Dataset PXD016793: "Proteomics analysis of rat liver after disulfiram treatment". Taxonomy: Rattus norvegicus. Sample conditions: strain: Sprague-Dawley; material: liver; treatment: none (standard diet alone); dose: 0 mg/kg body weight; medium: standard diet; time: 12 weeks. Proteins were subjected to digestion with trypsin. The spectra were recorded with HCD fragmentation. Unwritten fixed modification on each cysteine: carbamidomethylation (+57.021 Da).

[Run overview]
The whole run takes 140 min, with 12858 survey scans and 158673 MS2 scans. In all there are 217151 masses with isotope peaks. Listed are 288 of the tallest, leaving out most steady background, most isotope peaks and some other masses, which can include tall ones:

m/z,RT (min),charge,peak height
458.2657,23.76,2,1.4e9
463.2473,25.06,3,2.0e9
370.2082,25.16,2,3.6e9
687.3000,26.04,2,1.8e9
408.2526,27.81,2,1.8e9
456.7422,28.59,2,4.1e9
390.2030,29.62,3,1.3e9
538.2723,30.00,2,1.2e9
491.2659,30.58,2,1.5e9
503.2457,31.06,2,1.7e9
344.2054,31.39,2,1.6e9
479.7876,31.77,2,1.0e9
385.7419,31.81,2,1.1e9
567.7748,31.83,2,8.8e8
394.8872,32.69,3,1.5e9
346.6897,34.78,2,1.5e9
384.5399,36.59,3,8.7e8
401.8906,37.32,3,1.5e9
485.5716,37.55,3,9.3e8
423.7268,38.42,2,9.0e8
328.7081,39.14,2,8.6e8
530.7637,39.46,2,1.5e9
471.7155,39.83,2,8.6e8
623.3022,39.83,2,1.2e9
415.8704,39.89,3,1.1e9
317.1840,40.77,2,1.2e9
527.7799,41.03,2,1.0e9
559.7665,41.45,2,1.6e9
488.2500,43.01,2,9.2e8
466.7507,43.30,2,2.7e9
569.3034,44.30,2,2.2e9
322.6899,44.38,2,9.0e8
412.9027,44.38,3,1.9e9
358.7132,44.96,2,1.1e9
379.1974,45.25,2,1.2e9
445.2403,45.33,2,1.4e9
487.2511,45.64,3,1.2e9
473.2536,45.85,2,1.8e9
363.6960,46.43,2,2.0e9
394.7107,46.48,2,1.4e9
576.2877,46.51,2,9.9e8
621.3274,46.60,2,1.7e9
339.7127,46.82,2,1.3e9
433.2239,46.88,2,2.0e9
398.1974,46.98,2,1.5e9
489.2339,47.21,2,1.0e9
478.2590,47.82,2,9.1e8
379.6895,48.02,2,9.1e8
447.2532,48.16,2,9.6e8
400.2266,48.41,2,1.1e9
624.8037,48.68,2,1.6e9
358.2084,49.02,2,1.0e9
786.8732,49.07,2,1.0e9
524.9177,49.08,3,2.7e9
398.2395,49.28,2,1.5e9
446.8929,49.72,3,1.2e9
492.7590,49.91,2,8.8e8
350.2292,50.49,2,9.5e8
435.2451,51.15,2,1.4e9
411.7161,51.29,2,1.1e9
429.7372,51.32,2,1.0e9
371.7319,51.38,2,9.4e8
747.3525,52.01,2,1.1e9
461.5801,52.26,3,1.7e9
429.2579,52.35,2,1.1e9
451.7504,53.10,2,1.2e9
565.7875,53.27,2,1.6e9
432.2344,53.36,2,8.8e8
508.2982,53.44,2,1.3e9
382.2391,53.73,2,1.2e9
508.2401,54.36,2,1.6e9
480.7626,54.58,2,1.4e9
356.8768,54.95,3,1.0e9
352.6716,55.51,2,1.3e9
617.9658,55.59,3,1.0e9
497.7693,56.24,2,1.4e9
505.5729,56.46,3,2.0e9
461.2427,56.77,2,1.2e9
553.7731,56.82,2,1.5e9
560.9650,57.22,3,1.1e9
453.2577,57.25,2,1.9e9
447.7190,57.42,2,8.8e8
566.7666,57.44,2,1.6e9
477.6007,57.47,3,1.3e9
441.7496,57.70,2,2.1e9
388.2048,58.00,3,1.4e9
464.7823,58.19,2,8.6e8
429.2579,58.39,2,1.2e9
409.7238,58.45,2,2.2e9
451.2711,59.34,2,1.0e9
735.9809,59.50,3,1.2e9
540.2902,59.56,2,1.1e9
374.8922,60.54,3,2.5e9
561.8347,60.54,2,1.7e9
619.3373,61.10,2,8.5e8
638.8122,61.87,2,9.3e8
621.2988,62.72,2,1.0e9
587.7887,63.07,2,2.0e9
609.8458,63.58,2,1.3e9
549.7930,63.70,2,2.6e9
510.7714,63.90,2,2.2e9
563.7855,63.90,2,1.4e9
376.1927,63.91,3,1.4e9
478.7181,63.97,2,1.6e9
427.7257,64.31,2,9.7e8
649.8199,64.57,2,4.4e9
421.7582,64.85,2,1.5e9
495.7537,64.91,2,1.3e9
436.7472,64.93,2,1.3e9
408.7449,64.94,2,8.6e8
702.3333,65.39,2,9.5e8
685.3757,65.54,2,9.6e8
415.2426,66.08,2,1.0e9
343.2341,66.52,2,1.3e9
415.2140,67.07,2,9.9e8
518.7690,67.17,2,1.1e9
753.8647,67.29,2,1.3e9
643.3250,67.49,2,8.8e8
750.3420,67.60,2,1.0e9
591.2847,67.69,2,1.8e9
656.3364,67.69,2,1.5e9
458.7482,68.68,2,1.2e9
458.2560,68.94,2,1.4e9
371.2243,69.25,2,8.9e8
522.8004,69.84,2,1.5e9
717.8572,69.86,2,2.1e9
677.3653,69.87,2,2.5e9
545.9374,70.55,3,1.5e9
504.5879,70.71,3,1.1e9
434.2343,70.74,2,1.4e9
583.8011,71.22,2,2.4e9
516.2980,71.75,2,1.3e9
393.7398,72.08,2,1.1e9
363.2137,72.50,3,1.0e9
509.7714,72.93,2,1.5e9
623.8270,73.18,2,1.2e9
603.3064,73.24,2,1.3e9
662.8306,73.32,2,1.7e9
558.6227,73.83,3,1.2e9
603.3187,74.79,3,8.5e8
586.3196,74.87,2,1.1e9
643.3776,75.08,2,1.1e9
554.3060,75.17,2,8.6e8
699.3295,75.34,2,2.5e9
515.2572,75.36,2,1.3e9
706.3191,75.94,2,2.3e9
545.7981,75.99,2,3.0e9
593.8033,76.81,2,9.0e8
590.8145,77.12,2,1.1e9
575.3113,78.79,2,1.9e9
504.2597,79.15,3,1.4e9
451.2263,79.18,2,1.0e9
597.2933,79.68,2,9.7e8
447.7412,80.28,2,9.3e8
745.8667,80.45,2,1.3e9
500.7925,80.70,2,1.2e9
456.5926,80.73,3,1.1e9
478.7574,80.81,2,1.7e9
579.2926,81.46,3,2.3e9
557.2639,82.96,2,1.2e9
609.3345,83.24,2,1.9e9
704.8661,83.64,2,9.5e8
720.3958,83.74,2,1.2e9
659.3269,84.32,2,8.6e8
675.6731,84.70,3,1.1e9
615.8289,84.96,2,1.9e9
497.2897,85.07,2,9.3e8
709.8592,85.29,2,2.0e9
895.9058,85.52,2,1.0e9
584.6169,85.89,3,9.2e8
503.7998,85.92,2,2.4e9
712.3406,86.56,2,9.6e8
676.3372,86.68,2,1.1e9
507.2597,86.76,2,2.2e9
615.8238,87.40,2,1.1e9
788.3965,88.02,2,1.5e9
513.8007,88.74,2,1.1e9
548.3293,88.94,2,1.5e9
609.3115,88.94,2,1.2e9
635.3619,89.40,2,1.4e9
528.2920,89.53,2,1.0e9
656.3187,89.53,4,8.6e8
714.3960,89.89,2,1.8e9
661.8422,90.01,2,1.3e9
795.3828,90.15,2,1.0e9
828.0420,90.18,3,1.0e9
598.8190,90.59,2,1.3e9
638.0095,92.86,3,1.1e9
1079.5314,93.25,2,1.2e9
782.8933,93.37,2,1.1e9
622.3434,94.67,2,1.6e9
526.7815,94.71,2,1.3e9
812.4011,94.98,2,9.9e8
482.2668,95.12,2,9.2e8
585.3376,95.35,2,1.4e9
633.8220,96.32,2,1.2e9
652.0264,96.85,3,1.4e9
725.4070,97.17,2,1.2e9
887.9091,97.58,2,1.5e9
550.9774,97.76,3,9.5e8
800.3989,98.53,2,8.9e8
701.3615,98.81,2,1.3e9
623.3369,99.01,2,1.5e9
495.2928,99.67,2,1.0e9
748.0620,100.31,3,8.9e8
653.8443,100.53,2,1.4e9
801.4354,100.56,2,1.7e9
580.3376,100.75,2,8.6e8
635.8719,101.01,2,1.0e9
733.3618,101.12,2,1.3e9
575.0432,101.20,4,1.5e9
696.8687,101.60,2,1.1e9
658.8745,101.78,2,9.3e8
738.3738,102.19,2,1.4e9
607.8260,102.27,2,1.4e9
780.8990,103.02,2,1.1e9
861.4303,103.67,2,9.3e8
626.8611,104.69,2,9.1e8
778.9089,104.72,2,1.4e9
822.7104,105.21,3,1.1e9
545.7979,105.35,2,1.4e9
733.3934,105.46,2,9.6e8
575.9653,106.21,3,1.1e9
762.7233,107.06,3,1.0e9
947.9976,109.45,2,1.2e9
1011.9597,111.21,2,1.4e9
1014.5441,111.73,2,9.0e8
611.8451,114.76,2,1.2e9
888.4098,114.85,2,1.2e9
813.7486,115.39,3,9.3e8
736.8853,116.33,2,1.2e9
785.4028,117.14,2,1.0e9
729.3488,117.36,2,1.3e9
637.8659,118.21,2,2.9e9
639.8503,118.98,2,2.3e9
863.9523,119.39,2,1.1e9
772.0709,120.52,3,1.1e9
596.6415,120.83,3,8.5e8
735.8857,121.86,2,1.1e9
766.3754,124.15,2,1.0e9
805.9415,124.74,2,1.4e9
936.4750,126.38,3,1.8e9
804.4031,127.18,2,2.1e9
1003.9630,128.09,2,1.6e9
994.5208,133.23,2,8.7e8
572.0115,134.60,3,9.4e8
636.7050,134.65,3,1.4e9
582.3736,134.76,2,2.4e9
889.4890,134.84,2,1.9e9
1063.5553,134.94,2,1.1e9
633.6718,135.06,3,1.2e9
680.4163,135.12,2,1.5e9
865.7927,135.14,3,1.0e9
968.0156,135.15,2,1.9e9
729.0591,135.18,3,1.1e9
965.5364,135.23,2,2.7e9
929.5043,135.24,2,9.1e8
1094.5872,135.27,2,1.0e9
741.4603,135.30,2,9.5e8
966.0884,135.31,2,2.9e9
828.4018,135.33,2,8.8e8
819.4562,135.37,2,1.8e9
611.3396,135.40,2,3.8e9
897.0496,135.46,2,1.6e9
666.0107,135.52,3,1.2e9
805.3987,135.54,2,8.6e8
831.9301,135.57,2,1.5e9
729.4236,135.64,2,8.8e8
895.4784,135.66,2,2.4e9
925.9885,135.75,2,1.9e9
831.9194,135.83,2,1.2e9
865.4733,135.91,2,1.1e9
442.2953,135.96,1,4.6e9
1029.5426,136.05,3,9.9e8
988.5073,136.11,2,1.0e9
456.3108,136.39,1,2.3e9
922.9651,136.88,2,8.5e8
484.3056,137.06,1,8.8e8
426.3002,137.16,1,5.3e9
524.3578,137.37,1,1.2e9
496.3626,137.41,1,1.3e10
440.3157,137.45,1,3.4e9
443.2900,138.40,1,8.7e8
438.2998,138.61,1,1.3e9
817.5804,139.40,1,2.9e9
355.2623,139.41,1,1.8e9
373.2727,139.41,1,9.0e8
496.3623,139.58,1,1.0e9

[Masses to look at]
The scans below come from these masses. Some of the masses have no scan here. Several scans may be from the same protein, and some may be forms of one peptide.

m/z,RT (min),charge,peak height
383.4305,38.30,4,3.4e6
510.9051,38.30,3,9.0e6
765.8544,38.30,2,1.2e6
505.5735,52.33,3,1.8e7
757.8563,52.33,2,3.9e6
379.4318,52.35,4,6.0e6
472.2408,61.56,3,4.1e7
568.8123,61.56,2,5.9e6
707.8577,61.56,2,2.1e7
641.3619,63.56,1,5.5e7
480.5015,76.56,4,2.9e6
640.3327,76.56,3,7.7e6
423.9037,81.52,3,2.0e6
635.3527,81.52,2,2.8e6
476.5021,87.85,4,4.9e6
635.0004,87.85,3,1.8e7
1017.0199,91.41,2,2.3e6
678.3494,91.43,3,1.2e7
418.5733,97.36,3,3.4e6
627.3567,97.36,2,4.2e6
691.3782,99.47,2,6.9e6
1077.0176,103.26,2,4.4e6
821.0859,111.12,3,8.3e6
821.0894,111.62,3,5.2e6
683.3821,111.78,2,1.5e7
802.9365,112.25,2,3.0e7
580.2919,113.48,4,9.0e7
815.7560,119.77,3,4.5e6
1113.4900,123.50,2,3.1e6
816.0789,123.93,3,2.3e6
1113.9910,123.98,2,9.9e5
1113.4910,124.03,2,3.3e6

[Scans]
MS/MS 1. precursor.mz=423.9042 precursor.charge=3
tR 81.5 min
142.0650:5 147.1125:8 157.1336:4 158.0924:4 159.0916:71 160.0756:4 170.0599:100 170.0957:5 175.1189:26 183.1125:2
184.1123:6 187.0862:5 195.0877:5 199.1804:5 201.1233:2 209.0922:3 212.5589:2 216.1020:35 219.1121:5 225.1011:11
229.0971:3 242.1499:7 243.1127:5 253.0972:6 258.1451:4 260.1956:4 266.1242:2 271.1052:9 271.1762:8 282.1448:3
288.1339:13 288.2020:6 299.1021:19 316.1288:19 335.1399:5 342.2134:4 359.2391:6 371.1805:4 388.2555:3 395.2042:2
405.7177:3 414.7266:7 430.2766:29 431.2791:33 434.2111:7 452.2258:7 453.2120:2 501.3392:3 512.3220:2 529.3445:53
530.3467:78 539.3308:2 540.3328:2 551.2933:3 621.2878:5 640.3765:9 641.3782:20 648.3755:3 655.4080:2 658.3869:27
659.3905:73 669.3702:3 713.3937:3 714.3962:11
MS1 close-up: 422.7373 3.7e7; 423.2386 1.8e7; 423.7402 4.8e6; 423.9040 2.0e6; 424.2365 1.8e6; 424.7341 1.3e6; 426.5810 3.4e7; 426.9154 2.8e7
Rank 1: GHASVVAM(ox)LLQK
Estimated confidence: 0.90
Protein: 60 kDa lysophospholipase (Aspg, O88202)
Interpreted peaks: y1 (147.11) | b2 (195.09) | y2-NH3 (258.15) | b3 (266.12) | y3 (388.26) | b5-H2O (434.21) | b5 (452.23) | y4 (501.34) | b6 (551.29) | y5 (648.38)

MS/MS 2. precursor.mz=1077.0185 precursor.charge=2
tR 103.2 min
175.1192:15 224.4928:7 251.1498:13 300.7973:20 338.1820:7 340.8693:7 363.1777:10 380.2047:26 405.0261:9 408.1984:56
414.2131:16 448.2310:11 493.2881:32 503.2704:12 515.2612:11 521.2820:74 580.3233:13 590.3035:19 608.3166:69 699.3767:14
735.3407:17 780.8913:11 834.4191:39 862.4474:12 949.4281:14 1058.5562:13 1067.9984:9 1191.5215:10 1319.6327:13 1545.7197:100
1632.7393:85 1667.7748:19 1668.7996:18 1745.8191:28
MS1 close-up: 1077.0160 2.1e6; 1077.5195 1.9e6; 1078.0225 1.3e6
Rank 1: AAGAHLSPQELEDVGTELCR
Estimated confidence: 0.90
Protein: 60 kDa lysophospholipase (Aspg, O88202)
Interpreted peaks: y1 (175.12) | internal HL (251.15) | internal HLS (338.18) | a5 (380.20) | b5 (408.20) | y3 (448.23) | a6 (493.29) | b6-H2O (503.27) | b6 (521.28) | a7 (580.32) | b7-H2O (590.30) | b7 (608.32) | y6 (735.34) | y7 (834.42) | y8 (949.43) | parent-H2O²⁺ (1068.00) | b13 (1319.63) | y13 (1545.72) | y14 (1632.74) | y15 (1745.82)

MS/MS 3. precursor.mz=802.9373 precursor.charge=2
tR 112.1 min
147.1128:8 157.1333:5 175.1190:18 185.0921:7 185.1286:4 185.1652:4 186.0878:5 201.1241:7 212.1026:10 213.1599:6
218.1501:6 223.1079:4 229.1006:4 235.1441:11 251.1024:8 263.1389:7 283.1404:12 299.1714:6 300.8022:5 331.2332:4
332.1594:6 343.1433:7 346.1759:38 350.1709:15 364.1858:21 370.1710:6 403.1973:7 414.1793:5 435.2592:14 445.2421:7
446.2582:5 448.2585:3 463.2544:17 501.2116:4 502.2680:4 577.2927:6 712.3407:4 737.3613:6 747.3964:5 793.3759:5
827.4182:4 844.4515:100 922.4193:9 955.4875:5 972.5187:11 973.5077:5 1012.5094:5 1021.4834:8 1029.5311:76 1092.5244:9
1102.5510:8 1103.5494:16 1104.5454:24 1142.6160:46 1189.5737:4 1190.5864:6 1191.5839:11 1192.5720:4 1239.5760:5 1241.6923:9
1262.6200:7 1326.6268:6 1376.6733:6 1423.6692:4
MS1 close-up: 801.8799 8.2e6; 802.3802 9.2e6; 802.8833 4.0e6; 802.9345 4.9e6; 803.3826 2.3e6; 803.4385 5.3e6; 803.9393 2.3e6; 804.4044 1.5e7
Rank 1: LSYVLGQPGLSLSDR
Estimated confidence: 0.99
Protein: 60 kDa lysophospholipase (Aspg, O88202)
Interpreted peaks: y1 (175.12) | internal VL-CO (185.17) | internal GQ (186.09) | b2 (201.12) | internal VL (213.16) | internal SY-CO (223.11) | internal YV-CO (235.14) | internal SY (251.10) | internal YV (263.14) | internal GQP (283.14) | internal LGQ (299.17) | internal SYV-H2O (332.16) | b3-H2O (346.18) | internal SYV (350.17) | b3 (364.19) | a4 (435.26) | b4-H2O (445.24) | b4 (463.25) | y5 (577.29) | y7 (747.40) | y8-NH3 (827.42) | y8 (844.45) | y9-NH3 (955.49) | y9 (972.52) | y10-NH3 (1012.51) | y10 (1029.53) | y11 (1142.62) | y12 (1241.69)
Probably mixed in: MPNASPEELADMVAK, charge 2, m/z 801.88; its peaks: y1 (147.11) | y2 (218.15) | b2 (229.10) | b3 (343.14) | b4 (414.18) | y4 (448.26) | b5 (501.21) | y10 (1102.55) | y11 (1189.57)

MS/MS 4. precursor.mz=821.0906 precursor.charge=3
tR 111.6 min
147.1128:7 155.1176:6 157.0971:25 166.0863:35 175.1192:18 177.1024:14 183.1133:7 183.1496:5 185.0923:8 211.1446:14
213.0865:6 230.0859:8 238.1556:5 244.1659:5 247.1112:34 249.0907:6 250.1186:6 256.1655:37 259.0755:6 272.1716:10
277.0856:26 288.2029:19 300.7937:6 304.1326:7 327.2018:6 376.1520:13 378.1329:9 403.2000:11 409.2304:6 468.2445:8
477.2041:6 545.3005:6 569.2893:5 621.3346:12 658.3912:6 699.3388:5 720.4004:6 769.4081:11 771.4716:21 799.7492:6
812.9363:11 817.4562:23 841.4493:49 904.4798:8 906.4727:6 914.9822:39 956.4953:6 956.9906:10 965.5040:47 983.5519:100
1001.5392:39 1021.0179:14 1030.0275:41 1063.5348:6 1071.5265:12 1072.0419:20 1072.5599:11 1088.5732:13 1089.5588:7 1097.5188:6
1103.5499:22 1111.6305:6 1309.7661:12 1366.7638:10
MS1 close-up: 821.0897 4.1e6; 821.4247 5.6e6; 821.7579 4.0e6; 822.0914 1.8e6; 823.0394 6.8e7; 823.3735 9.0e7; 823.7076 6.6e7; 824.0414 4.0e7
Rank 1: GVVM(ox)ETFGSGNGPTKPDLIQELR
Estimated confidence: 0.45
Other candidates: GVVM(ox)ETFGSGNGPTKPDLLQELR, 0.45
Protein: 60 kDa lysophospholipase (Aspg, O88202)
Interpreted peaks under the best match: b2 (157.10) | y1 (175.12) | internal PD-CO (185.09) | internal PD (213.09) | b3-H2O (238.16) | internal VM(ox) (247.11) | internal M(ox)E-CO (249.09) | b3 (256.17) | internal M(ox)E-H2O (259.08) | internal M(ox)E (277.09) | y2 (288.20) | internal PTK (327.20) | internal VM(ox)E (376.15) | internal M(ox)ET (378.13) | b4 (403.20) | b5-CH4SO (468.24) | internal VM(ox)ET (477.20) | y4 (545.30) | b6-CH4SO (569.29) | y5 (658.39) | y6 (771.47) | parent-CH4SO³⁺ (799.75) | y15²⁺ (812.94) | y16²⁺ (841.45) | y17-NH3²⁺ (906.47) | y17²⁺ (914.98) | y18-H2O²⁺ (956.50) | y18-NH3²⁺ (956.99) | y18²⁺ (965.50) | y8 (983.55) | y19-H2O²⁺ (1021.02) | y19²⁺ (1030.03) | y20²⁺ (1103.55) | y12 (1366.76)

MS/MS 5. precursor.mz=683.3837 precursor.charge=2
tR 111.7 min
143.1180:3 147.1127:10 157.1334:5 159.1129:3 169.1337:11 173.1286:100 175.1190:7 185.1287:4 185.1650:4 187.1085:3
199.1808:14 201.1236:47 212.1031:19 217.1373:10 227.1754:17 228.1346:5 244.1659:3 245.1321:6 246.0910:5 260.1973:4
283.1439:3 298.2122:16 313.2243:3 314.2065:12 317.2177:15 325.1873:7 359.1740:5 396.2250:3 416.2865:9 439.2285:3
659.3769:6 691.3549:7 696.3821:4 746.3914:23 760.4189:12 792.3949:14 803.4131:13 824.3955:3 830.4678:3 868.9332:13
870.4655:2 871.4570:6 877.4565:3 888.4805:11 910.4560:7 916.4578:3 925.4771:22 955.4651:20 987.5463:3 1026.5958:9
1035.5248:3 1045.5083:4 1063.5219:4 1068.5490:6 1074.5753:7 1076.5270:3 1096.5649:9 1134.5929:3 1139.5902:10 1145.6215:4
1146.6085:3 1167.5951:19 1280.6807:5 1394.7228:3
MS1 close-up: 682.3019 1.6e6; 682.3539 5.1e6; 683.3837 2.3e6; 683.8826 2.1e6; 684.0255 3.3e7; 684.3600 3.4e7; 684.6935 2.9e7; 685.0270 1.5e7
Rank 1: LLAIYTGGTIGMR
Estimated confidence: 0.99
Protein: 60 kDa lysophospholipase (Aspg, O88202)
Interpreted peaks: y1 (175.12) | a2 (199.18) | b2 (227.18) | b3 (298.21) | y7 (691.35) | y8 (792.39) | y9 (955.47) | y10 (1068.55) | y11 (1139.59)

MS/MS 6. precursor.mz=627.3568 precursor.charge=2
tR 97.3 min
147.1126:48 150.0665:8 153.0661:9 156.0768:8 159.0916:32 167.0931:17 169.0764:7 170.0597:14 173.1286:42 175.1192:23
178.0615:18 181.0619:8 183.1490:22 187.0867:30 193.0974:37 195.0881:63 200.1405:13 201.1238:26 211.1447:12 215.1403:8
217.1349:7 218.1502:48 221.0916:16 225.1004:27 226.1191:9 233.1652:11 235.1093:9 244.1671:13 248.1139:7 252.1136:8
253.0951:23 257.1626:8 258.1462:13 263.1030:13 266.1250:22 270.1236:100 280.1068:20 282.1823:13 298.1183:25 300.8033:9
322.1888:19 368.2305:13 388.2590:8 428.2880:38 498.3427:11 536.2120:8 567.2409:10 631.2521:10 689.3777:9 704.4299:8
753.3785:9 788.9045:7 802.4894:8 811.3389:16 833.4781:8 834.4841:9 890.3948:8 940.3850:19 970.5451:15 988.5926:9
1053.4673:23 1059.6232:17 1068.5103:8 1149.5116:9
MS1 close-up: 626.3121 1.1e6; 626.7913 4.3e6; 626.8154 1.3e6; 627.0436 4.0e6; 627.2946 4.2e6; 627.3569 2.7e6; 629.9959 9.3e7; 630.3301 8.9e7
Against scan 1, this peptide measures about 15.99 Da lighter. Recurring here: scan 1's b2, b3, y1 and y3.
Rank 1: GHASVVAMLLQK
Estimated confidence: 0.99
Protein: 60 kDa lysophospholipase (Aspg, O88202)
Interpreted peaks: y1 (147.11) | a2 (167.09) | b2 (195.09) | b3-H2O (248.11) | y2-H2O (257.16) | y2-NH3 (258.15) | b3 (266.13) | y3 (388.26) | b8 (753.38) | y7 (802.49) | y9 (988.59) | y10 (1059.62)

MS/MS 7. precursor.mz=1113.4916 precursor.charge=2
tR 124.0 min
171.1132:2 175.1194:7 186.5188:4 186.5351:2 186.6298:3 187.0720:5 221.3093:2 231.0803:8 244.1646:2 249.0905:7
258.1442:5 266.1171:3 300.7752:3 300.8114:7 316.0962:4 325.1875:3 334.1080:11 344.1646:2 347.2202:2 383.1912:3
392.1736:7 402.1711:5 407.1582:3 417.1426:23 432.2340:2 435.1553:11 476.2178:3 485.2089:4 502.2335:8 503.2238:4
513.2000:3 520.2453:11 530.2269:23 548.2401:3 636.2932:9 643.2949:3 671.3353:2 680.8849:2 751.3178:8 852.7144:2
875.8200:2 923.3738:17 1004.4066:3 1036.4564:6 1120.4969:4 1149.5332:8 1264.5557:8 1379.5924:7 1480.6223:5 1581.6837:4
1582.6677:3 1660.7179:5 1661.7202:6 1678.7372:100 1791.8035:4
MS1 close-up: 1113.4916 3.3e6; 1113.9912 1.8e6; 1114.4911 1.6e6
Rank 1: GEM(ox)TLPTTDDLLGDDMLGCR
Estimated confidence: 0.99
Protein: 60 kDa lysophospholipase (Aspg, O88202)
Interpreted peaks: internal LG (171.11) | y1 (175.12) | b2 (187.07) | internal M(ox)T-H2O (231.08) | internal M(ox)T (249.09) | b3-H2O (316.10) | b3 (334.11) | y3 (392.17) | a4 (407.16) | b4-H2O (417.14) | b4 (435.16) | a5 (520.25) | b5-H2O (530.23) | b5 (548.24) | y5 (636.29) | internal PTTDDL (643.29) | y6 (751.32) | y8 (923.37) | y9 (1036.46) | y10 (1149.53) | y11 (1264.56) | y12 (1379.59) | y13 (1480.62) | y14 (1581.68) | y15-H2O (1660.72) | y15-NH3 (1661.72) | y15 (1678.74) | y16 (1791.80)

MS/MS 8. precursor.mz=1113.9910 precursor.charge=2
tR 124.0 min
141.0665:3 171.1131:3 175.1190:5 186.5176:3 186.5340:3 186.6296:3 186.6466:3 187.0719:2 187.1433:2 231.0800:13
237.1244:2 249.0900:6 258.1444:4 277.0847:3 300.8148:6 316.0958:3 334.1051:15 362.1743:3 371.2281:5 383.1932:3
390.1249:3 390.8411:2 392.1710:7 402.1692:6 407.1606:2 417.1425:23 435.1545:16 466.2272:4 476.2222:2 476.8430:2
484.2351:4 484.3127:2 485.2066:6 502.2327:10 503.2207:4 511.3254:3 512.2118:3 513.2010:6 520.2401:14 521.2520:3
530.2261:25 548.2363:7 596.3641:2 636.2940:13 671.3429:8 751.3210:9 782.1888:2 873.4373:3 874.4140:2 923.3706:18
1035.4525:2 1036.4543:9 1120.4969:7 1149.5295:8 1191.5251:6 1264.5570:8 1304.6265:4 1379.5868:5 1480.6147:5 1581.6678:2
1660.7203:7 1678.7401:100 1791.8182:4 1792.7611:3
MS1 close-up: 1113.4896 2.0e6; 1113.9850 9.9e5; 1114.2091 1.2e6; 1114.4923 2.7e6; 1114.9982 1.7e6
Rank 1: GEM(ox)TLPTTDDLLGDDMLGCR isolated at M+1
Estimated confidence: 0.99
Protein: 60 kDa lysophospholipase (Aspg, O88202)
Interpreted peaks: internal LG (171.11) | y1 (175.12) | b2 (187.07) | internal M(ox)T-H2O (231.08) | internal M(ox)T (249.09) | internal EM(ox) (277.08) | b3-H2O (316.10) | b3 (334.11) | internal M(ox)TL (362.17) | y3 (392.17) | a4 (407.16) | b4-H2O (417.14) | b4 (435.15) | b5-CH4SO (484.24) | a5 (520.24) | b5-H2O (530.23) | b5 (548.24) | y5 (636.29) | y6 (751.32) | y8 (923.37) | y9 (1036.45) | y10 (1149.53) | y11 (1264.56) | y12 (1379.59) | y14 (1581.67) | y15-H2O (1660.72) | y15 (1678.74) | y16 (1791.82)

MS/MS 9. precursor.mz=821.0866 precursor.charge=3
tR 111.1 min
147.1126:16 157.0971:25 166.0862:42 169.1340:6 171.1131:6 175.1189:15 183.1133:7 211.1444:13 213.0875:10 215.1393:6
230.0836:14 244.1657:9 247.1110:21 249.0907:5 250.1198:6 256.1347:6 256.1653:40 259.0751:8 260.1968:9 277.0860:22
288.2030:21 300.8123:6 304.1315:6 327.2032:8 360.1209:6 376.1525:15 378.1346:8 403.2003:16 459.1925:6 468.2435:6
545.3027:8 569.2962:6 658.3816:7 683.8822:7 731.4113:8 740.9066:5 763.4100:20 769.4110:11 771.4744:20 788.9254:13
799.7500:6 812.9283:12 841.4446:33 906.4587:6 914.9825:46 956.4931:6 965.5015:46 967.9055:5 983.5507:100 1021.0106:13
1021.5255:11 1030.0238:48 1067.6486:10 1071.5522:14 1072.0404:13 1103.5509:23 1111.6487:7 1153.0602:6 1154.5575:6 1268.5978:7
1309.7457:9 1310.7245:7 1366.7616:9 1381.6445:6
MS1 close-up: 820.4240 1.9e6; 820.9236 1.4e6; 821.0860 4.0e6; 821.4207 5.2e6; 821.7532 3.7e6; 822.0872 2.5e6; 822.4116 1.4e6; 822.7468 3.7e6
Rank 1: GVVM(ox)ETFGSGNGPTKPDLIQELR
Estimated confidence: 0.50
Other candidates: GVVM(ox)ETFGSGNGPTKPDLLQELR, 0.50
Protein: 60 kDa lysophospholipase (Aspg, O88202)
Interpreted peaks under the best match: b2 (157.10) | y1 (175.12) | internal PD (213.09) | internal VM(ox) (247.11) | internal M(ox)E-CO (249.09) | b3 (256.17) | internal M(ox)E-H2O (259.08) | internal M(ox)E (277.09) | y2 (288.20) | internal PTK (327.20) | internal M(ox)ET-H2O (360.12) | internal VM(ox)E (376.15) | internal M(ox)ET (378.13) | b4 (403.20) | b5-CH4SO (468.24) | y4 (545.30) | y5 (658.38) | y12²⁺ (683.88) | y13²⁺ (740.91) | y14²⁺ (769.41) | y6 (771.47) | parent-CH4SO³⁺ (799.75) | y15²⁺ (812.93) | y16²⁺ (841.44) | y17-NH3²⁺ (906.46) | y17²⁺ (914.98) | y18-H2O²⁺ (956.49) | y18²⁺ (965.50) | y8 (983.55) | y19-H2O²⁺ (1021.01) | y19²⁺ (1030.02) | y20²⁺ (1103.55) | y9 (1111.65) | y11 (1309.75) | y12 (1366.76)

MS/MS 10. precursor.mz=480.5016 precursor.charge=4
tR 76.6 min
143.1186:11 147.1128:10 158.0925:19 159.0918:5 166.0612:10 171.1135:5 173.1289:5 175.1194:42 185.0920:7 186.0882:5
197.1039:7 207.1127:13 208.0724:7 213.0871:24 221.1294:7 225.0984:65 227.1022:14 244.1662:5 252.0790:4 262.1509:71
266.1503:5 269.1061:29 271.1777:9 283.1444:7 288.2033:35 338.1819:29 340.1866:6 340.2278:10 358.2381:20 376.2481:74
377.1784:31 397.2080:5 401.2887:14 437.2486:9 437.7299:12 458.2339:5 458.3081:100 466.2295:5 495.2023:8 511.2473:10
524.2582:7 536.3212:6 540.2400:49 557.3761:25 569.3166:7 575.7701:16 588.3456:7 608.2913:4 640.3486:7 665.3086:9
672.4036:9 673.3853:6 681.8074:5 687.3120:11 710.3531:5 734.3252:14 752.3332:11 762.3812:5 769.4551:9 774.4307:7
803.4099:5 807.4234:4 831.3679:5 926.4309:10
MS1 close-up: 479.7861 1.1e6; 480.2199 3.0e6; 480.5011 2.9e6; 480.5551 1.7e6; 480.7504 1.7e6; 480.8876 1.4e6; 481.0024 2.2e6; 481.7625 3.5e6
Rank 1: SHLVVHSNM(ox)EPDVGLLR
Estimated confidence: 0.99
Protein: 60 kDa lysophospholipase (Aspg, O88202)
Interpreted peaks: internal GL-CO (143.12) | y1-NH3 (158.09) | internal GL (171.11) | y1 (175.12) | internal PD-CO (185.09) | a2 (197.10) | internal PD (213.09) | b2 (225.10) | internal EP (227.10) | y2-NH3 (271.18) | y2 (288.20) | b3 (338.18) | y3 (401.29) | b4 (437.25) | b8²⁺ (437.73) | y4 (458.31) | b9²⁺ (511.25) | b5 (536.32) | y5 (557.38) | b10²⁺ (575.77) | y6 (672.40) | b12²⁺ (681.81) | y7 (769.46)
Probably mixed in: MHPELGSFYDSR, charge 3, m/z 480.22; its peaks: y2 (262.15) | b2 (269.11) | y3 (377.18) | b4 (495.20) | y4 (540.24) | b6 (665.31) | y5 (687.31) | y7 (831.37)

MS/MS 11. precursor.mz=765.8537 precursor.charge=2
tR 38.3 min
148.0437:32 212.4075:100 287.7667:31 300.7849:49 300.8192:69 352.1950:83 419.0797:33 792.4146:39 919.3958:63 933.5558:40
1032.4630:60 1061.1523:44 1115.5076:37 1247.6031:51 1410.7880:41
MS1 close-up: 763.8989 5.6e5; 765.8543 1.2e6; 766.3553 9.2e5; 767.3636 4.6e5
Rank 1: TLHM(ox)LHDEEYAR
Estimated confidence: 0.90
Protein: 60 kDa lysophospholipase (Aspg, O88202)
Interpreted peaks: b3 (352.20) | y7 (919.40) | y8 (1032.46) | y9-CH4SO (1115.51)

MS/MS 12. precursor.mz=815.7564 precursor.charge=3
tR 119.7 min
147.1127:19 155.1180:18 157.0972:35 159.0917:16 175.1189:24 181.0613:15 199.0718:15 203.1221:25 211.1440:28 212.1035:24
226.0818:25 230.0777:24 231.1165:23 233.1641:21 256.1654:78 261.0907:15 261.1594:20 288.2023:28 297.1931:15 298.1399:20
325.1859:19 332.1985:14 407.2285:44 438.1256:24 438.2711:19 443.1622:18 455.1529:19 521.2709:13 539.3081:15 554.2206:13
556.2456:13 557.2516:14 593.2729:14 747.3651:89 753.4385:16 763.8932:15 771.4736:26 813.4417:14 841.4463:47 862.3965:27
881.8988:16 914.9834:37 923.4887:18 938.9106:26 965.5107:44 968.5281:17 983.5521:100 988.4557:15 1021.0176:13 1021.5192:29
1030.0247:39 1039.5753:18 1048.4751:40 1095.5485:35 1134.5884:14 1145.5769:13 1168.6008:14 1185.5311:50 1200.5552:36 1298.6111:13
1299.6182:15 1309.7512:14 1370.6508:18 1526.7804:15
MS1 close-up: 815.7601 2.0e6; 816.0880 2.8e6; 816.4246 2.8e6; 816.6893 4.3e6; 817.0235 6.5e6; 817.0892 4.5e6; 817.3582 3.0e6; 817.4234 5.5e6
Rank 1: GVVMETFGSGNGPTKPDLIQELR
Estimated confidence: 0.50
Other candidates: GVVMETFGSGNGPTKPDLLQELR, 0.50
Protein: 60 kDa lysophospholipase (Aspg, O88202)
Interpreted peaks under the best match: b2 (157.10) | y1 (175.12) | b3 (256.17) | y2 (288.20) | y6 (771.47) | y16²⁺ (841.45) | y17²⁺ (914.98) | y18²⁺ (965.51) | y8 (983.55) | y19-H2O²⁺ (1021.02) | y19-NH3²⁺ (1021.52) | y19²⁺ (1030.02) | y20²⁺ (1095.55) | y11 (1309.75)
Probably mixed in: FIAVGYVDDTEFVR, charge 2, m/z 815.91; its peaks: b2 (261.16) | b3 (332.20) | y10 (1200.56) | y11 (1299.62) | y12 (1370.65)

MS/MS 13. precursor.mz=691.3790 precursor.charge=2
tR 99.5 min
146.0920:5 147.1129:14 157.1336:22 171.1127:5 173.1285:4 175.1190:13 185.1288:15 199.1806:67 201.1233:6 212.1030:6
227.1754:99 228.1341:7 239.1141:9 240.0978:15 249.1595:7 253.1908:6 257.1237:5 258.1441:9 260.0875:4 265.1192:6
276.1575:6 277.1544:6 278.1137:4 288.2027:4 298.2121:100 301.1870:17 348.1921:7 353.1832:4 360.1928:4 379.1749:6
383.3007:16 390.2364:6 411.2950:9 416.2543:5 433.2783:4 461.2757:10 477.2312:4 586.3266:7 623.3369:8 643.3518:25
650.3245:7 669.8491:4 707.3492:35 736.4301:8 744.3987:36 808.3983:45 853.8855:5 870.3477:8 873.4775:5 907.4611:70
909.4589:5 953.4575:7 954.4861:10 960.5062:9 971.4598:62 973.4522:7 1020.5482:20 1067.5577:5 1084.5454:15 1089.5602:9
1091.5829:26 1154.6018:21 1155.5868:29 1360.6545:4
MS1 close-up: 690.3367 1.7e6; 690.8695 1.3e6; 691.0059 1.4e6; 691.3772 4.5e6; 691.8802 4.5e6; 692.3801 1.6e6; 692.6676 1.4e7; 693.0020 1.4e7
Compared with scan 5, this peptide measures about 15.99 Da heavier. Shared peaks include that scan's b2, b3 and y1. Moved by the same mass: that scan's y7 to 707.35, y8 to 808.40, y9 to 971.46, y10 to 1084.55, y11 to 1155.59.
Rank 1: LLAIYTGGTIGM(ox)R
Estimated confidence: 0.99
Protein: 60 kDa lysophospholipase (Aspg, O88202)
Interpreted peaks: internal LA-CO (157.13) | internal IG (171.11) | y1 (175.12) | internal LA (185.13) | a2 (199.18) | b2 (227.18) | internal IY-CO (249.16) | internal YT (265.12) | internal IY (277.15) | b3 (298.21) | internal AIY (348.19) | y3 (379.17) | a4 (383.30) | b4 (411.30) | internal LAIY (461.28) | y9-H2O²⁺ (477.23) | y6-CH4SO (586.33) | y7-CH4SO (643.35) | y6 (650.32) | y7 (707.35) | y8-CH4SO (744.40) | y8 (808.40) | y9-CH4SO (907.46) | y9-H2O (953.46) | y9 (971.46) | y10-CH4SO (1020.55) | y10 (1084.55) | y11-CH4SO (1091.58) | y11 (1155.59)

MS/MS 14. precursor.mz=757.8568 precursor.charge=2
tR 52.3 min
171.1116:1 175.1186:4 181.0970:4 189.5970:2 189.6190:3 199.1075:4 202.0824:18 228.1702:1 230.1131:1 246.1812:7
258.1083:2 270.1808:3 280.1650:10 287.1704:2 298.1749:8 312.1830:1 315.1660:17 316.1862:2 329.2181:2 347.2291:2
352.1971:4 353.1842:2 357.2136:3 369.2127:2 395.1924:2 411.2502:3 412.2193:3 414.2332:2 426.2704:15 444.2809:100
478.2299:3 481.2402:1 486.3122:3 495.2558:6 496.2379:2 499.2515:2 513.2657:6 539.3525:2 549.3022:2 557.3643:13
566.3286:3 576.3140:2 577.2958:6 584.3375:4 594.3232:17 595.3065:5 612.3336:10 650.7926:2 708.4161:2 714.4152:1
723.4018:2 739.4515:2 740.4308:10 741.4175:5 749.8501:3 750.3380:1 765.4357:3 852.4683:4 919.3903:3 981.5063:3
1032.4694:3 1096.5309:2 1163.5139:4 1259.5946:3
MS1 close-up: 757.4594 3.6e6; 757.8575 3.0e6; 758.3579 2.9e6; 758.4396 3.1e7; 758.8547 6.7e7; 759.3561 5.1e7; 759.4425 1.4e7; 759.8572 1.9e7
Against scan 11, the neutral mass is about 15.99 Da lighter. The peaks in common include scan 11's b3, y7 and y8.
Rank 1: TLHMLHDEEYAR
Estimated confidence: 0.90
Protein: 60 kDa lysophospholipase (Aspg, O88202)
Interpreted peaks: y1 (175.12) | b3 (352.20) | y10²⁺ (650.79) | y7 (919.39) | y8 (1032.47) | y9 (1163.51)
Probably mixed in: QEYDESGPSIVHR, charge 2, m/z 758.86; its peaks: b2 (258.11) | y6 (708.42) | y7 (765.44) | y8 (852.47) | y9 (981.51) | y10 (1096.53) | y11 (1259.59)

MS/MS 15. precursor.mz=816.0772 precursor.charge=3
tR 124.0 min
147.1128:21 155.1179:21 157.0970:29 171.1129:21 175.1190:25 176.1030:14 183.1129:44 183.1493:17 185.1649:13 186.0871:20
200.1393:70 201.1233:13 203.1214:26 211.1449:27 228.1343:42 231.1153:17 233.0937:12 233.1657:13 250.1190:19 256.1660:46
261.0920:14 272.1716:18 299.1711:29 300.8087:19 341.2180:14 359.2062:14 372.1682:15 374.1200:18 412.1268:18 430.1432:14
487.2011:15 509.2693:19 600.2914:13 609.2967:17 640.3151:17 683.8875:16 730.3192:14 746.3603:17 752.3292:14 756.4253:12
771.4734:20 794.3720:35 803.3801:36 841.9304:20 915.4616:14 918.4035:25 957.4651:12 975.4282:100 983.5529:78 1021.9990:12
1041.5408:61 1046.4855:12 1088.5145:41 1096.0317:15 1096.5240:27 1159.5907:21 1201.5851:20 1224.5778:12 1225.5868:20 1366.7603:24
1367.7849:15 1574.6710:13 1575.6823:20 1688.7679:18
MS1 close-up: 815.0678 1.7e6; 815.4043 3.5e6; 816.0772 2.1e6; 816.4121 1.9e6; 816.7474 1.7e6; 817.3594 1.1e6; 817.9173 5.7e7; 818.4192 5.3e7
Rank 1: GVVMETFGSGN(deam)GPTKPDLIQELR
Estimated confidence: 0.45
Other candidates: GVVMETFGSGN(deam)GPTKPDLLQELR, 0.45
Protein: 60 kDa lysophospholipase (Aspg, O88202)
Interpreted peaks under the best match: b2 (157.10) | y1 (175.12) | b3 (256.17) | y12²⁺ (683.89) | b7-H2O (746.36) | y6 (771.47) | b8-H2O (803.38) | y16²⁺ (841.93) | y17²⁺ (915.46) | y8 (983.55) | y19-NH3²⁺ (1022.00) | y20²⁺ (1096.03) | y20²⁺ 13C (1096.52) | y12 (1366.76)

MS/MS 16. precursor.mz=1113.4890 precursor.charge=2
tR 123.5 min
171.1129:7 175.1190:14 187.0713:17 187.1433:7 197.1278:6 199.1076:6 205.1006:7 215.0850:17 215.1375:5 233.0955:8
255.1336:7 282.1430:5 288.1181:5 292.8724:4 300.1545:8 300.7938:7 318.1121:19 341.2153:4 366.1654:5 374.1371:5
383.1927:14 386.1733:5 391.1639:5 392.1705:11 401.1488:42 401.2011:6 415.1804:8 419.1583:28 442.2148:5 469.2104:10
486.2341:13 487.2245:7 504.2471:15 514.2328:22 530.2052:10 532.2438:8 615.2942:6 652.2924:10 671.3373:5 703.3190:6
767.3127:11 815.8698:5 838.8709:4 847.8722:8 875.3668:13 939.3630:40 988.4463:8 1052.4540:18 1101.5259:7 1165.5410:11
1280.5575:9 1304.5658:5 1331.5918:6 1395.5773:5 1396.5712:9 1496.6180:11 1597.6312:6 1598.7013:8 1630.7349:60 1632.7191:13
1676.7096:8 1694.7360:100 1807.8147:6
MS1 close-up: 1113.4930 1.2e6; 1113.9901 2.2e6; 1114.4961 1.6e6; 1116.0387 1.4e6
Same precursor as scan 7. A modification may sit on another residue here, which would move the fragments between the two sites. Shared peaks include scan 7's b2, y1 and y3.
Rank 1: GEMTLPTTDDLLGDDM(ox)LGCR
Estimated confidence: 0.99
Protein: 60 kDa lysophospholipase (Aspg, O88202)
Interpreted peaks: internal LG (171.11) | y1 (175.12) | b2 (187.07) | internal TL-CO (187.14) | internal TL-H2O (197.13) | internal PT (199.11) | internal MT-CO (205.10) | internal MT-H2O (215.09) | internal TL (215.14) | internal MT (233.10) | internal PTT-H2O (282.14) | internal PTT (300.15) | b3 (318.11) | a4 (391.16) | y3 (392.17) | b4-H2O (401.15) | internal PTTD (415.18) | b4 (419.16) | a5 (504.25) | b5-H2O (514.23) | internal PTTDD (530.21) | b5 (532.24) | y5 (652.29) | y6-CH4SO (703.32) | y6 (767.31) | y15-CH4SO²⁺ (815.87) | y15-H2O²⁺ (838.87) | y15²⁺ (847.87) | y8-CH4SO (875.37) | y8 (939.36) | y9-CH4SO (988.45) | y9 (1052.45) | y10 (1165.54) | y11 (1280.56) | y12-CH4SO (1331.59) | y12 (1395.58) | y13 (1496.62) | y15-CH4SO (1630.73) | y15-H2O (1676.71) | y15 (1694.74) | y16 (1807.81)

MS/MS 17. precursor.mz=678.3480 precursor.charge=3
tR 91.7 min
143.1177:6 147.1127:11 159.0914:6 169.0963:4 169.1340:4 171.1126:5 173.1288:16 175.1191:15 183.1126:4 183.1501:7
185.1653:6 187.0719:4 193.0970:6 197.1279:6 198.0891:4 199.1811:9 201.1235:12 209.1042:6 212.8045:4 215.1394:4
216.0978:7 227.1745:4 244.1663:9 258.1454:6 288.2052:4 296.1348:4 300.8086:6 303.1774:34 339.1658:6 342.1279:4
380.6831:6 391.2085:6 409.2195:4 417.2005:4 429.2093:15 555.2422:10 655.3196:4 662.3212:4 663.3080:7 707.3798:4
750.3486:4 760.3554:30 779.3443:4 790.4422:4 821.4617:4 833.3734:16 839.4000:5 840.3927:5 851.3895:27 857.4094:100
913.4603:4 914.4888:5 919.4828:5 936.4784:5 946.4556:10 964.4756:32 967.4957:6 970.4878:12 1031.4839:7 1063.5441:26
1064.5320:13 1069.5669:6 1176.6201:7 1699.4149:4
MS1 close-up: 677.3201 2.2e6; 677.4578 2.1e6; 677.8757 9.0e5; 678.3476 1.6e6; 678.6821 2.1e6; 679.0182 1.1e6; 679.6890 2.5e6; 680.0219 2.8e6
Rank 1: AHSLPEDTLVLPPASSDQR
Estimated confidence: 0.99
Protein: 60 kDa lysophospholipase (Aspg, O88202)
Interpreted peaks: internal PA (169.10) | internal SL-CO (173.13) | y1 (175.12) | internal SL-H2O (183.11) | internal TL-H2O (197.13) | internal SL (201.12) | b2 (209.10) | internal TL (215.14) | b3 (296.13) | y2 (303.18) | internal PED (342.13) | y7²⁺ (380.68) | b4-H2O (391.21) | b4 (409.22) | y8²⁺ (429.21) | internal PPASSD (555.24) | y6 (663.31) | b7 (750.35) | y7 (760.36) | b8-H2O (833.37) | y8-H2O (839.40) | y8-NH3 (840.39) | b8 (851.39) | y8 (857.41) | a9 (936.48) | b9-H2O (946.46) | b9 (964.48) | y9 (970.49) | b10 (1063.54) | y10 (1069.57) | b11 (1176.62)

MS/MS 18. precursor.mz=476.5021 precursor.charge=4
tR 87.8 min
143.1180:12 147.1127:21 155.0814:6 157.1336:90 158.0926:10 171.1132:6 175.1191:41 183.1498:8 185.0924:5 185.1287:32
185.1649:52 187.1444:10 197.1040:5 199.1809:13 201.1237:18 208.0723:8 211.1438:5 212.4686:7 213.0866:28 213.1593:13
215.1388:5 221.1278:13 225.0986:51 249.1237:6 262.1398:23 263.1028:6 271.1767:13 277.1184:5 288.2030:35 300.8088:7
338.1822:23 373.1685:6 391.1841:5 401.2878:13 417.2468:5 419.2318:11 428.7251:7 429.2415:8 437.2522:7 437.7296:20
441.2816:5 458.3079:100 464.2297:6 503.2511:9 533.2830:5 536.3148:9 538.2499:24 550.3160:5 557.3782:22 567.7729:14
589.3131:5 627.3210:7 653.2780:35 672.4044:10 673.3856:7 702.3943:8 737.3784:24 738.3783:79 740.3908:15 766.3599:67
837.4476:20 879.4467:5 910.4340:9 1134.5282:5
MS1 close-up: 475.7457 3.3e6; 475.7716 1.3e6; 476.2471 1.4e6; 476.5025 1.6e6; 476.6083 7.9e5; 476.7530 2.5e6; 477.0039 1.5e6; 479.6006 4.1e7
Relative to scan 10, this peptide measures about 16.00 Da lighter. Shared peaks include that scan's b5, b8²⁺, y1, y2, y3, y4, y5 and y6. Moved by the same mass, divided by the ion's charge: scan 10's b9²⁺ to 503.25, b10²⁺ to 567.77.
Rank 1: SHLVVHSNMEPDVGLLR
Estimated confidence: 0.99
Protein: 60 kDa lysophospholipase (Aspg, O88202)
Interpreted peaks: y1-NH3 (158.09) | y1 (175.12) | a2 (197.10) | b2 (225.10) | y2-NH3 (271.18) | y2 (288.20) | b3 (338.18) | y3 (401.29) | b8-H2O²⁺ (428.73) | b4 (437.25) | b8²⁺ (437.73) | y4-NH3 (441.28) | y4 (458.31) | b9²⁺ (503.25) | b5 (536.31) | y5 (557.38) | b10²⁺ (567.77) | y6 (672.40) | b6 (673.39) | b10 (1134.53)
Probably mixed in: ALLDFEDK, charge 2, m/z 475.75; its peaks: y1 (147.11) | b2 (185.13) | y2 (262.14) | y3 (391.18) | y4 (538.25) | y5 (653.28) | y6 (766.36) | y7 (879.45)

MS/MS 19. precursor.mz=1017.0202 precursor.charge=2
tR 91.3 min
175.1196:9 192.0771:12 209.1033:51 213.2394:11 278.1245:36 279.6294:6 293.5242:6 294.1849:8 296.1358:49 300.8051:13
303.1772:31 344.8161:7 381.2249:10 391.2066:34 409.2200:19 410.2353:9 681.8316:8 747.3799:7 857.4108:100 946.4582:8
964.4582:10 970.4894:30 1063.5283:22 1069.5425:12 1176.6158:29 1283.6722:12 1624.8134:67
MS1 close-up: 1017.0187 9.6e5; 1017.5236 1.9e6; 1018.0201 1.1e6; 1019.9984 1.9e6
The same neutral mass as scan 17, in a different charge state and at about the same time. Recurring here: that scan's b4, b9, b10, b11, y1, y2, y8 and y9.
Rank 1: AHSLPEDTLVLPPASSDQR
Estimated confidence: 0.99
Protein: 60 kDa lysophospholipase (Aspg, O88202)
Interpreted peaks: y1 (175.12) | b2 (209.10) | b3-H2O (278.12) | b3 (296.14) | y2 (303.18) | a4 (381.22) | b4-H2O (391.21) | b4 (409.22) | y8 (857.41) | b9-H2O (946.46) | b9 (964.46) | y9 (970.49) | b10 (1063.53) | y10 (1069.54) | b11 (1176.62) | y12 (1283.67) | y15 (1624.81)

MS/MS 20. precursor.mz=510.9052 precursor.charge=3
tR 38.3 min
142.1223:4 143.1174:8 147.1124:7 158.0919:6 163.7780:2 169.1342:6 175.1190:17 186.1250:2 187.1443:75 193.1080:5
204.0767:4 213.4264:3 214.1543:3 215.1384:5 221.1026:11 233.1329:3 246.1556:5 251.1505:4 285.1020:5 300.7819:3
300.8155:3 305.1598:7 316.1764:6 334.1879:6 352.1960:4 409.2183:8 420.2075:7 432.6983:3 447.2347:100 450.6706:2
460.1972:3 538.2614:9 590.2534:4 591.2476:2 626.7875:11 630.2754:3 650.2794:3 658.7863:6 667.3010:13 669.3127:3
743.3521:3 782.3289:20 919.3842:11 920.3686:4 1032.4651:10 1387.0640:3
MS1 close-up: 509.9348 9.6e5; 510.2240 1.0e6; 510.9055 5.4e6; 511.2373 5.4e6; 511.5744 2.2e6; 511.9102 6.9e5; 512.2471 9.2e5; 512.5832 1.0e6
Same neutral mass as scan 11, at another charge and at about the same time. Recurring here: that scan's b3, y7 and y8.
Rank 1: TLHM(ox)LHDEEYAR
Estimated confidence: 0.99
Protein: 60 kDa lysophospholipase (Aspg, O88202)
Interpreted peaks: y1-NH3 (158.09) | y1 (175.12) | a2 (187.14) | b2 (215.14) | y2 (246.16) | internal LH (251.15) | internal HM(ox) (285.10) | b3-H2O (334.19) | b3 (352.20) | y3 (409.22) | b7²⁺ (432.70) | y7²⁺ (460.20) | y4 (538.26) | y9²⁺ (590.25) | y10-CH4SO²⁺ (626.79) | y5-NH3 (650.28) | y10²⁺ (658.79) | y5 (667.30) | y6 (782.33) | y7 (919.38) | y8 (1032.47)

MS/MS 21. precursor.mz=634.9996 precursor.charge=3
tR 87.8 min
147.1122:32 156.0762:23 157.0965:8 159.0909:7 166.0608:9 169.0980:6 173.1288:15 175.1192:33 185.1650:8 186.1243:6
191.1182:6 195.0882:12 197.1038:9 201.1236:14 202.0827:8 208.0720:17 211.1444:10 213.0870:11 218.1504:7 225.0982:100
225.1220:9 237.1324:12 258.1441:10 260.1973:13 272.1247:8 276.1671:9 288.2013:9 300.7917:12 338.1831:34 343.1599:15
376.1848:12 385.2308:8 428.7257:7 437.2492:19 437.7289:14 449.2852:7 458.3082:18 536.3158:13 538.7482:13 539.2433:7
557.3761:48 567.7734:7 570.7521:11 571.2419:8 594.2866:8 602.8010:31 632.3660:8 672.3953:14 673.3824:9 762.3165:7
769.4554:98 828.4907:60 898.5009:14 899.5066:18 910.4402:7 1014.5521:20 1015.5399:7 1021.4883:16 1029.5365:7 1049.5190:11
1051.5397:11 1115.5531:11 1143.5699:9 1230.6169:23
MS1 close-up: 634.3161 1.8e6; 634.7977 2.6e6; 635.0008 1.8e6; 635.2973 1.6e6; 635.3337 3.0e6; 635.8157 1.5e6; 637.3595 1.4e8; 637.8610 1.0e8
The same neutral mass as scan 18, at another charge and at about the same time. Recurring here: scan 18's b6, b8²⁺, b10²⁺, y1, y2, y4, y5 and y6.
Rank 1: SHLVVHSNMEPDVGLLR
Estimated confidence: 0.99
Protein: 60 kDa lysophospholipase (Aspg, O88202)
Interpreted peaks: internal VG (157.10) | y1 (175.12) | a2 (197.10) | internal SN (202.08) | internal PD (213.09) | b2 (225.10) | internal VH (237.13) | internal DVG (272.12) | y2 (288.20) | b3 (338.18) | y7²⁺ (385.23) | b8-H2O²⁺ (428.73) | b4 (437.25) | b8²⁺ (437.73) | internal HLVV (449.29) | y4 (458.31) | b5 (536.32) | y5 (557.38) | b10²⁺ (567.77) | y6 (672.40) | b6 (673.38) | y7 (769.46) | y8 (898.50) | y9 (1029.54) | y10 (1143.57) | y11 (1230.62)

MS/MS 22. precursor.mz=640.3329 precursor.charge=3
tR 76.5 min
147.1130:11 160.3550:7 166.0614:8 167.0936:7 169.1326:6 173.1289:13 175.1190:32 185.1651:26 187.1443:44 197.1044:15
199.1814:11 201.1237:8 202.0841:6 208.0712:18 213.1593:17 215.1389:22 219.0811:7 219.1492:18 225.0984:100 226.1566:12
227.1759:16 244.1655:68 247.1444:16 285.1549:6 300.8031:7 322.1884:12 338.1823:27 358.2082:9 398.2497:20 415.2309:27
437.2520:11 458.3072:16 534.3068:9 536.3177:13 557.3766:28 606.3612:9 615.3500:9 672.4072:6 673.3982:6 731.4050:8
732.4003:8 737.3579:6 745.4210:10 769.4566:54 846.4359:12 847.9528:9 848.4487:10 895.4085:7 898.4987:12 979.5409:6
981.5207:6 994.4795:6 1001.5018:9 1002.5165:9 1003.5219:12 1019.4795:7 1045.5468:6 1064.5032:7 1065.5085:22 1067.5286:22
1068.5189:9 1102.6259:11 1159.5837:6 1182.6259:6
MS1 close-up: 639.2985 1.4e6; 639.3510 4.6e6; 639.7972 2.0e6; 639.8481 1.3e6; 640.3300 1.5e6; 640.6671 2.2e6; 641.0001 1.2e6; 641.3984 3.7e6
Same neutral mass as scan 10, at another charge and at about the same time. Recurring here: scan 10's b3, b4, b5, y1, y4, y5, y6 and y7.
Rank 1: SHLVVHSNM(ox)EPDVGLLR
Estimated confidence: 0.99
Protein: 60 kDa lysophospholipase (Aspg, O88202)
Interpreted peaks: y1 (175.12) | a2 (197.10) | b2 (225.10) | b3 (338.18) | b4 (437.25) | y4 (458.31) | b5 (536.32) | y5 (557.38) | y6 (672.41) | y7 (769.46) | y15²⁺ (847.95) | y15²⁺ 13C (848.45) | y8 (898.50) | y9 (1045.55) | y10 (1159.58)

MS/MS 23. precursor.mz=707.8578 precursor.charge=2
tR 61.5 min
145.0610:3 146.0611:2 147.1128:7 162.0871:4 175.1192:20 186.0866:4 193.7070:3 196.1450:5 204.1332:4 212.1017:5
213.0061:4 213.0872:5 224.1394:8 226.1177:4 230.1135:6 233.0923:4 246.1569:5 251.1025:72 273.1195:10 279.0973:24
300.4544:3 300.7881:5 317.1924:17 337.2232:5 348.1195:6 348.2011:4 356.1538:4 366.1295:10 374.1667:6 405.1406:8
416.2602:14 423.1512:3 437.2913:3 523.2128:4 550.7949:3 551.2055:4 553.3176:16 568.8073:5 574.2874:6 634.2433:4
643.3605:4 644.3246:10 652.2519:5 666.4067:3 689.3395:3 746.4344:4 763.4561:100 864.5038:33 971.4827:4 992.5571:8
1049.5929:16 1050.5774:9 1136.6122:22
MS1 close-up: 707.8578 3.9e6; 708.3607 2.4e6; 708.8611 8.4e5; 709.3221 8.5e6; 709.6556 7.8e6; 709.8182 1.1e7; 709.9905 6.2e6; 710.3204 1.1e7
Rank 1: DYSGQTPLHVAAR
Estimated confidence: 0.99
Protein: 60 kDa lysophospholipase (Aspg, O88202)
Interpreted peaks: internal SG (145.06) | y1 (175.12) | internal GQ (186.09) | internal QT-H2O (212.10) | internal QT (230.11) | y2 (246.16) | a2 (251.10) | internal SGQ (273.12) | b2 (279.10) | y3 (317.19) | b3-H2O (348.12) | internal PLH (348.20) | b3 (366.13) | internal SGQT (374.17) | b4-H2O (405.14) | y4 (416.26) | b4 (423.15) | a5 (523.21) | b5 (551.21) | y5 (553.32) | y11²⁺ (568.81) | b6-H2O (634.24) | b6 (652.25) | y6 (666.41) | y7-NH3 (746.43) | y7 (763.46) | y8 (864.50) | y9 (992.56) | y10 (1049.59) | y11 (1136.61)

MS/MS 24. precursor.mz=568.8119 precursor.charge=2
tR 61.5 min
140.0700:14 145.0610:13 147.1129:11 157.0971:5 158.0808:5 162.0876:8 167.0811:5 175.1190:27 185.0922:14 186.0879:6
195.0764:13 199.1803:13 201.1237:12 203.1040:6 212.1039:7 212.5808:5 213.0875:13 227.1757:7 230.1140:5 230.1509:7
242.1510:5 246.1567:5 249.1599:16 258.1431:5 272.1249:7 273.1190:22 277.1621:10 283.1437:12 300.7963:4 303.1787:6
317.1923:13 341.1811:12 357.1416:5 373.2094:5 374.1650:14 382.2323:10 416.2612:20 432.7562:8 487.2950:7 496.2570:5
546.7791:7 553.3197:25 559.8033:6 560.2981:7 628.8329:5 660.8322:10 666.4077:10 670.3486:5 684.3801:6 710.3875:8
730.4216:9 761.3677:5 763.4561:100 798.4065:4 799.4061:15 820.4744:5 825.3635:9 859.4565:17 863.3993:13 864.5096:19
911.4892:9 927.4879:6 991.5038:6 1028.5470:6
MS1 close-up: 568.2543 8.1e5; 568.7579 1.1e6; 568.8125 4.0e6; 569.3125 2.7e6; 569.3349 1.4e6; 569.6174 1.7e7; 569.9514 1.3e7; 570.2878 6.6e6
Compared with scan 23, the neutral mass is about 278.09 Da lighter. The two peak together, so the shorter may have broken off the longer in the ion source. Recurring here: scan 23's y1, y2, y3, y4, y5, y6, y7 and y8. Moved by the same mass: scan 23's b4 to 145.06 (b2 here), b5 to 273.12 (b3 here), b6 to 374.17 (b4 here).
Rank 1: SGQTPLHVAAR
Estimated confidence: 0.99
Protein: 60 kDa lysophospholipase (Aspg, O88202)
Interpreted peaks: b2 (145.06) | y1 (175.12) | internal GQ (186.09) | internal QT-H2O (212.10) | internal QT (230.11) | internal VAA (242.15) | y2 (246.16) | b3 (273.12) | y5²⁺ (277.16) | y3 (317.19) | b4-NH3 (357.14) | b4 (374.17) | y7²⁺ (382.23) | y4 (416.26) | y8²⁺ (432.76) | y5 (553.32) | parent-H2O²⁺ (559.80) | parent-NH3²⁺ (560.30) | y6 (666.41) | y7 (763.46) | y8 (864.51)

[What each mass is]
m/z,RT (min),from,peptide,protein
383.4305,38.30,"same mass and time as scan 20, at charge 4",TLHM(ox)LHDEEYAR,Aspg
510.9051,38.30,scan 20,TLHM(ox)LHDEEYAR,Aspg
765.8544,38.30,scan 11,TLHM(ox)LHDEEYAR,Aspg
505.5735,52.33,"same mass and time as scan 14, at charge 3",TLHMLHDEEYAR,Aspg
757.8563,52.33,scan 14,TLHMLHDEEYAR,Aspg
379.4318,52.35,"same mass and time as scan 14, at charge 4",TLHMLHDEEYAR,Aspg
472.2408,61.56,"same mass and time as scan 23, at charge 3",DYSGQTPLHVAAR,Aspg
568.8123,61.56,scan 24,SGQTPLHVAAR,Aspg
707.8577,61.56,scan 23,DYSGQTPLHVAAR,Aspg
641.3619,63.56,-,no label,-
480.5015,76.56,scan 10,SHLVVHSNM(ox)EPDVGLLR,Aspg
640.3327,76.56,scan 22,SHLVVHSNM(ox)EPDVGLLR,Aspg
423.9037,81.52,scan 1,GHASVVAM(ox)LLQK,Aspg
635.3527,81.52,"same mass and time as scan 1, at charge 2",GHASVVAM(ox)LLQK,Aspg
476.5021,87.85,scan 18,SHLVVHSNMEPDVGLLR,Aspg
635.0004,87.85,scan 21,SHLVVHSNMEPDVGLLR,Aspg
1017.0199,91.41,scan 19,AHSLPEDTLVLPPASSDQR,Aspg
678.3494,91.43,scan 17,AHSLPEDTLVLPPASSDQR,Aspg
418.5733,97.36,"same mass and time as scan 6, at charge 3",GHASVVAMLLQK,Aspg
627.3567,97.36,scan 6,GHASVVAMLLQK,Aspg
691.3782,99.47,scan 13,LLAIYTGGTIGM(ox)R,Aspg
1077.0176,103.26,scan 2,AAGAHLSPQELEDVGTELCR,Aspg
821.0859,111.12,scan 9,GVVM(ox)ETFGSGNGPTKPDLIQELR (I or L uncertain),Aspg
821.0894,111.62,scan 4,GVVM(ox)ETFGSGNGPTKPDLIQELR (I or L uncertain),Aspg
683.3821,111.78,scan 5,LLAIYTGGTIGMR,Aspg
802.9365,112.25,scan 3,LSYVLGQPGLSLSDR,Aspg
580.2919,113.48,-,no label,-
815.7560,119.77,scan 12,GVVMETFGSGNGPTKPDLIQELR (I or L uncertain),Aspg
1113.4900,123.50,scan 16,GEMTLPTTDDLLGDDM(ox)LGCR,Aspg
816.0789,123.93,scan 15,GVVMETFGSGN(deam)GPTKPDLIQELR (I or L uncertain),Aspg
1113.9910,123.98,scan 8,GEM(ox)TLPTTDDLLGDDMLGCR isolated at M+1,Aspg
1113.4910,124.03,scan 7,GEM(ox)TLPTTDDLLGDDMLGCR,Aspg

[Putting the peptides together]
- Scans 1, 2, 3, 4, 5, 6, 7, 8, 9, 10, 11, 12, 13, 14, 15, 16, 17, 18, 19, 20, 21, 22, 23 and 24: 11 peptides of 60 kDa lysophospholipase (Aspg, O88202). These scans cover residues 11-23, 41-71, 226-242, 262-284, 334-348, 358-377, 428-440, 442-453 and 485-504 of its 564 residues.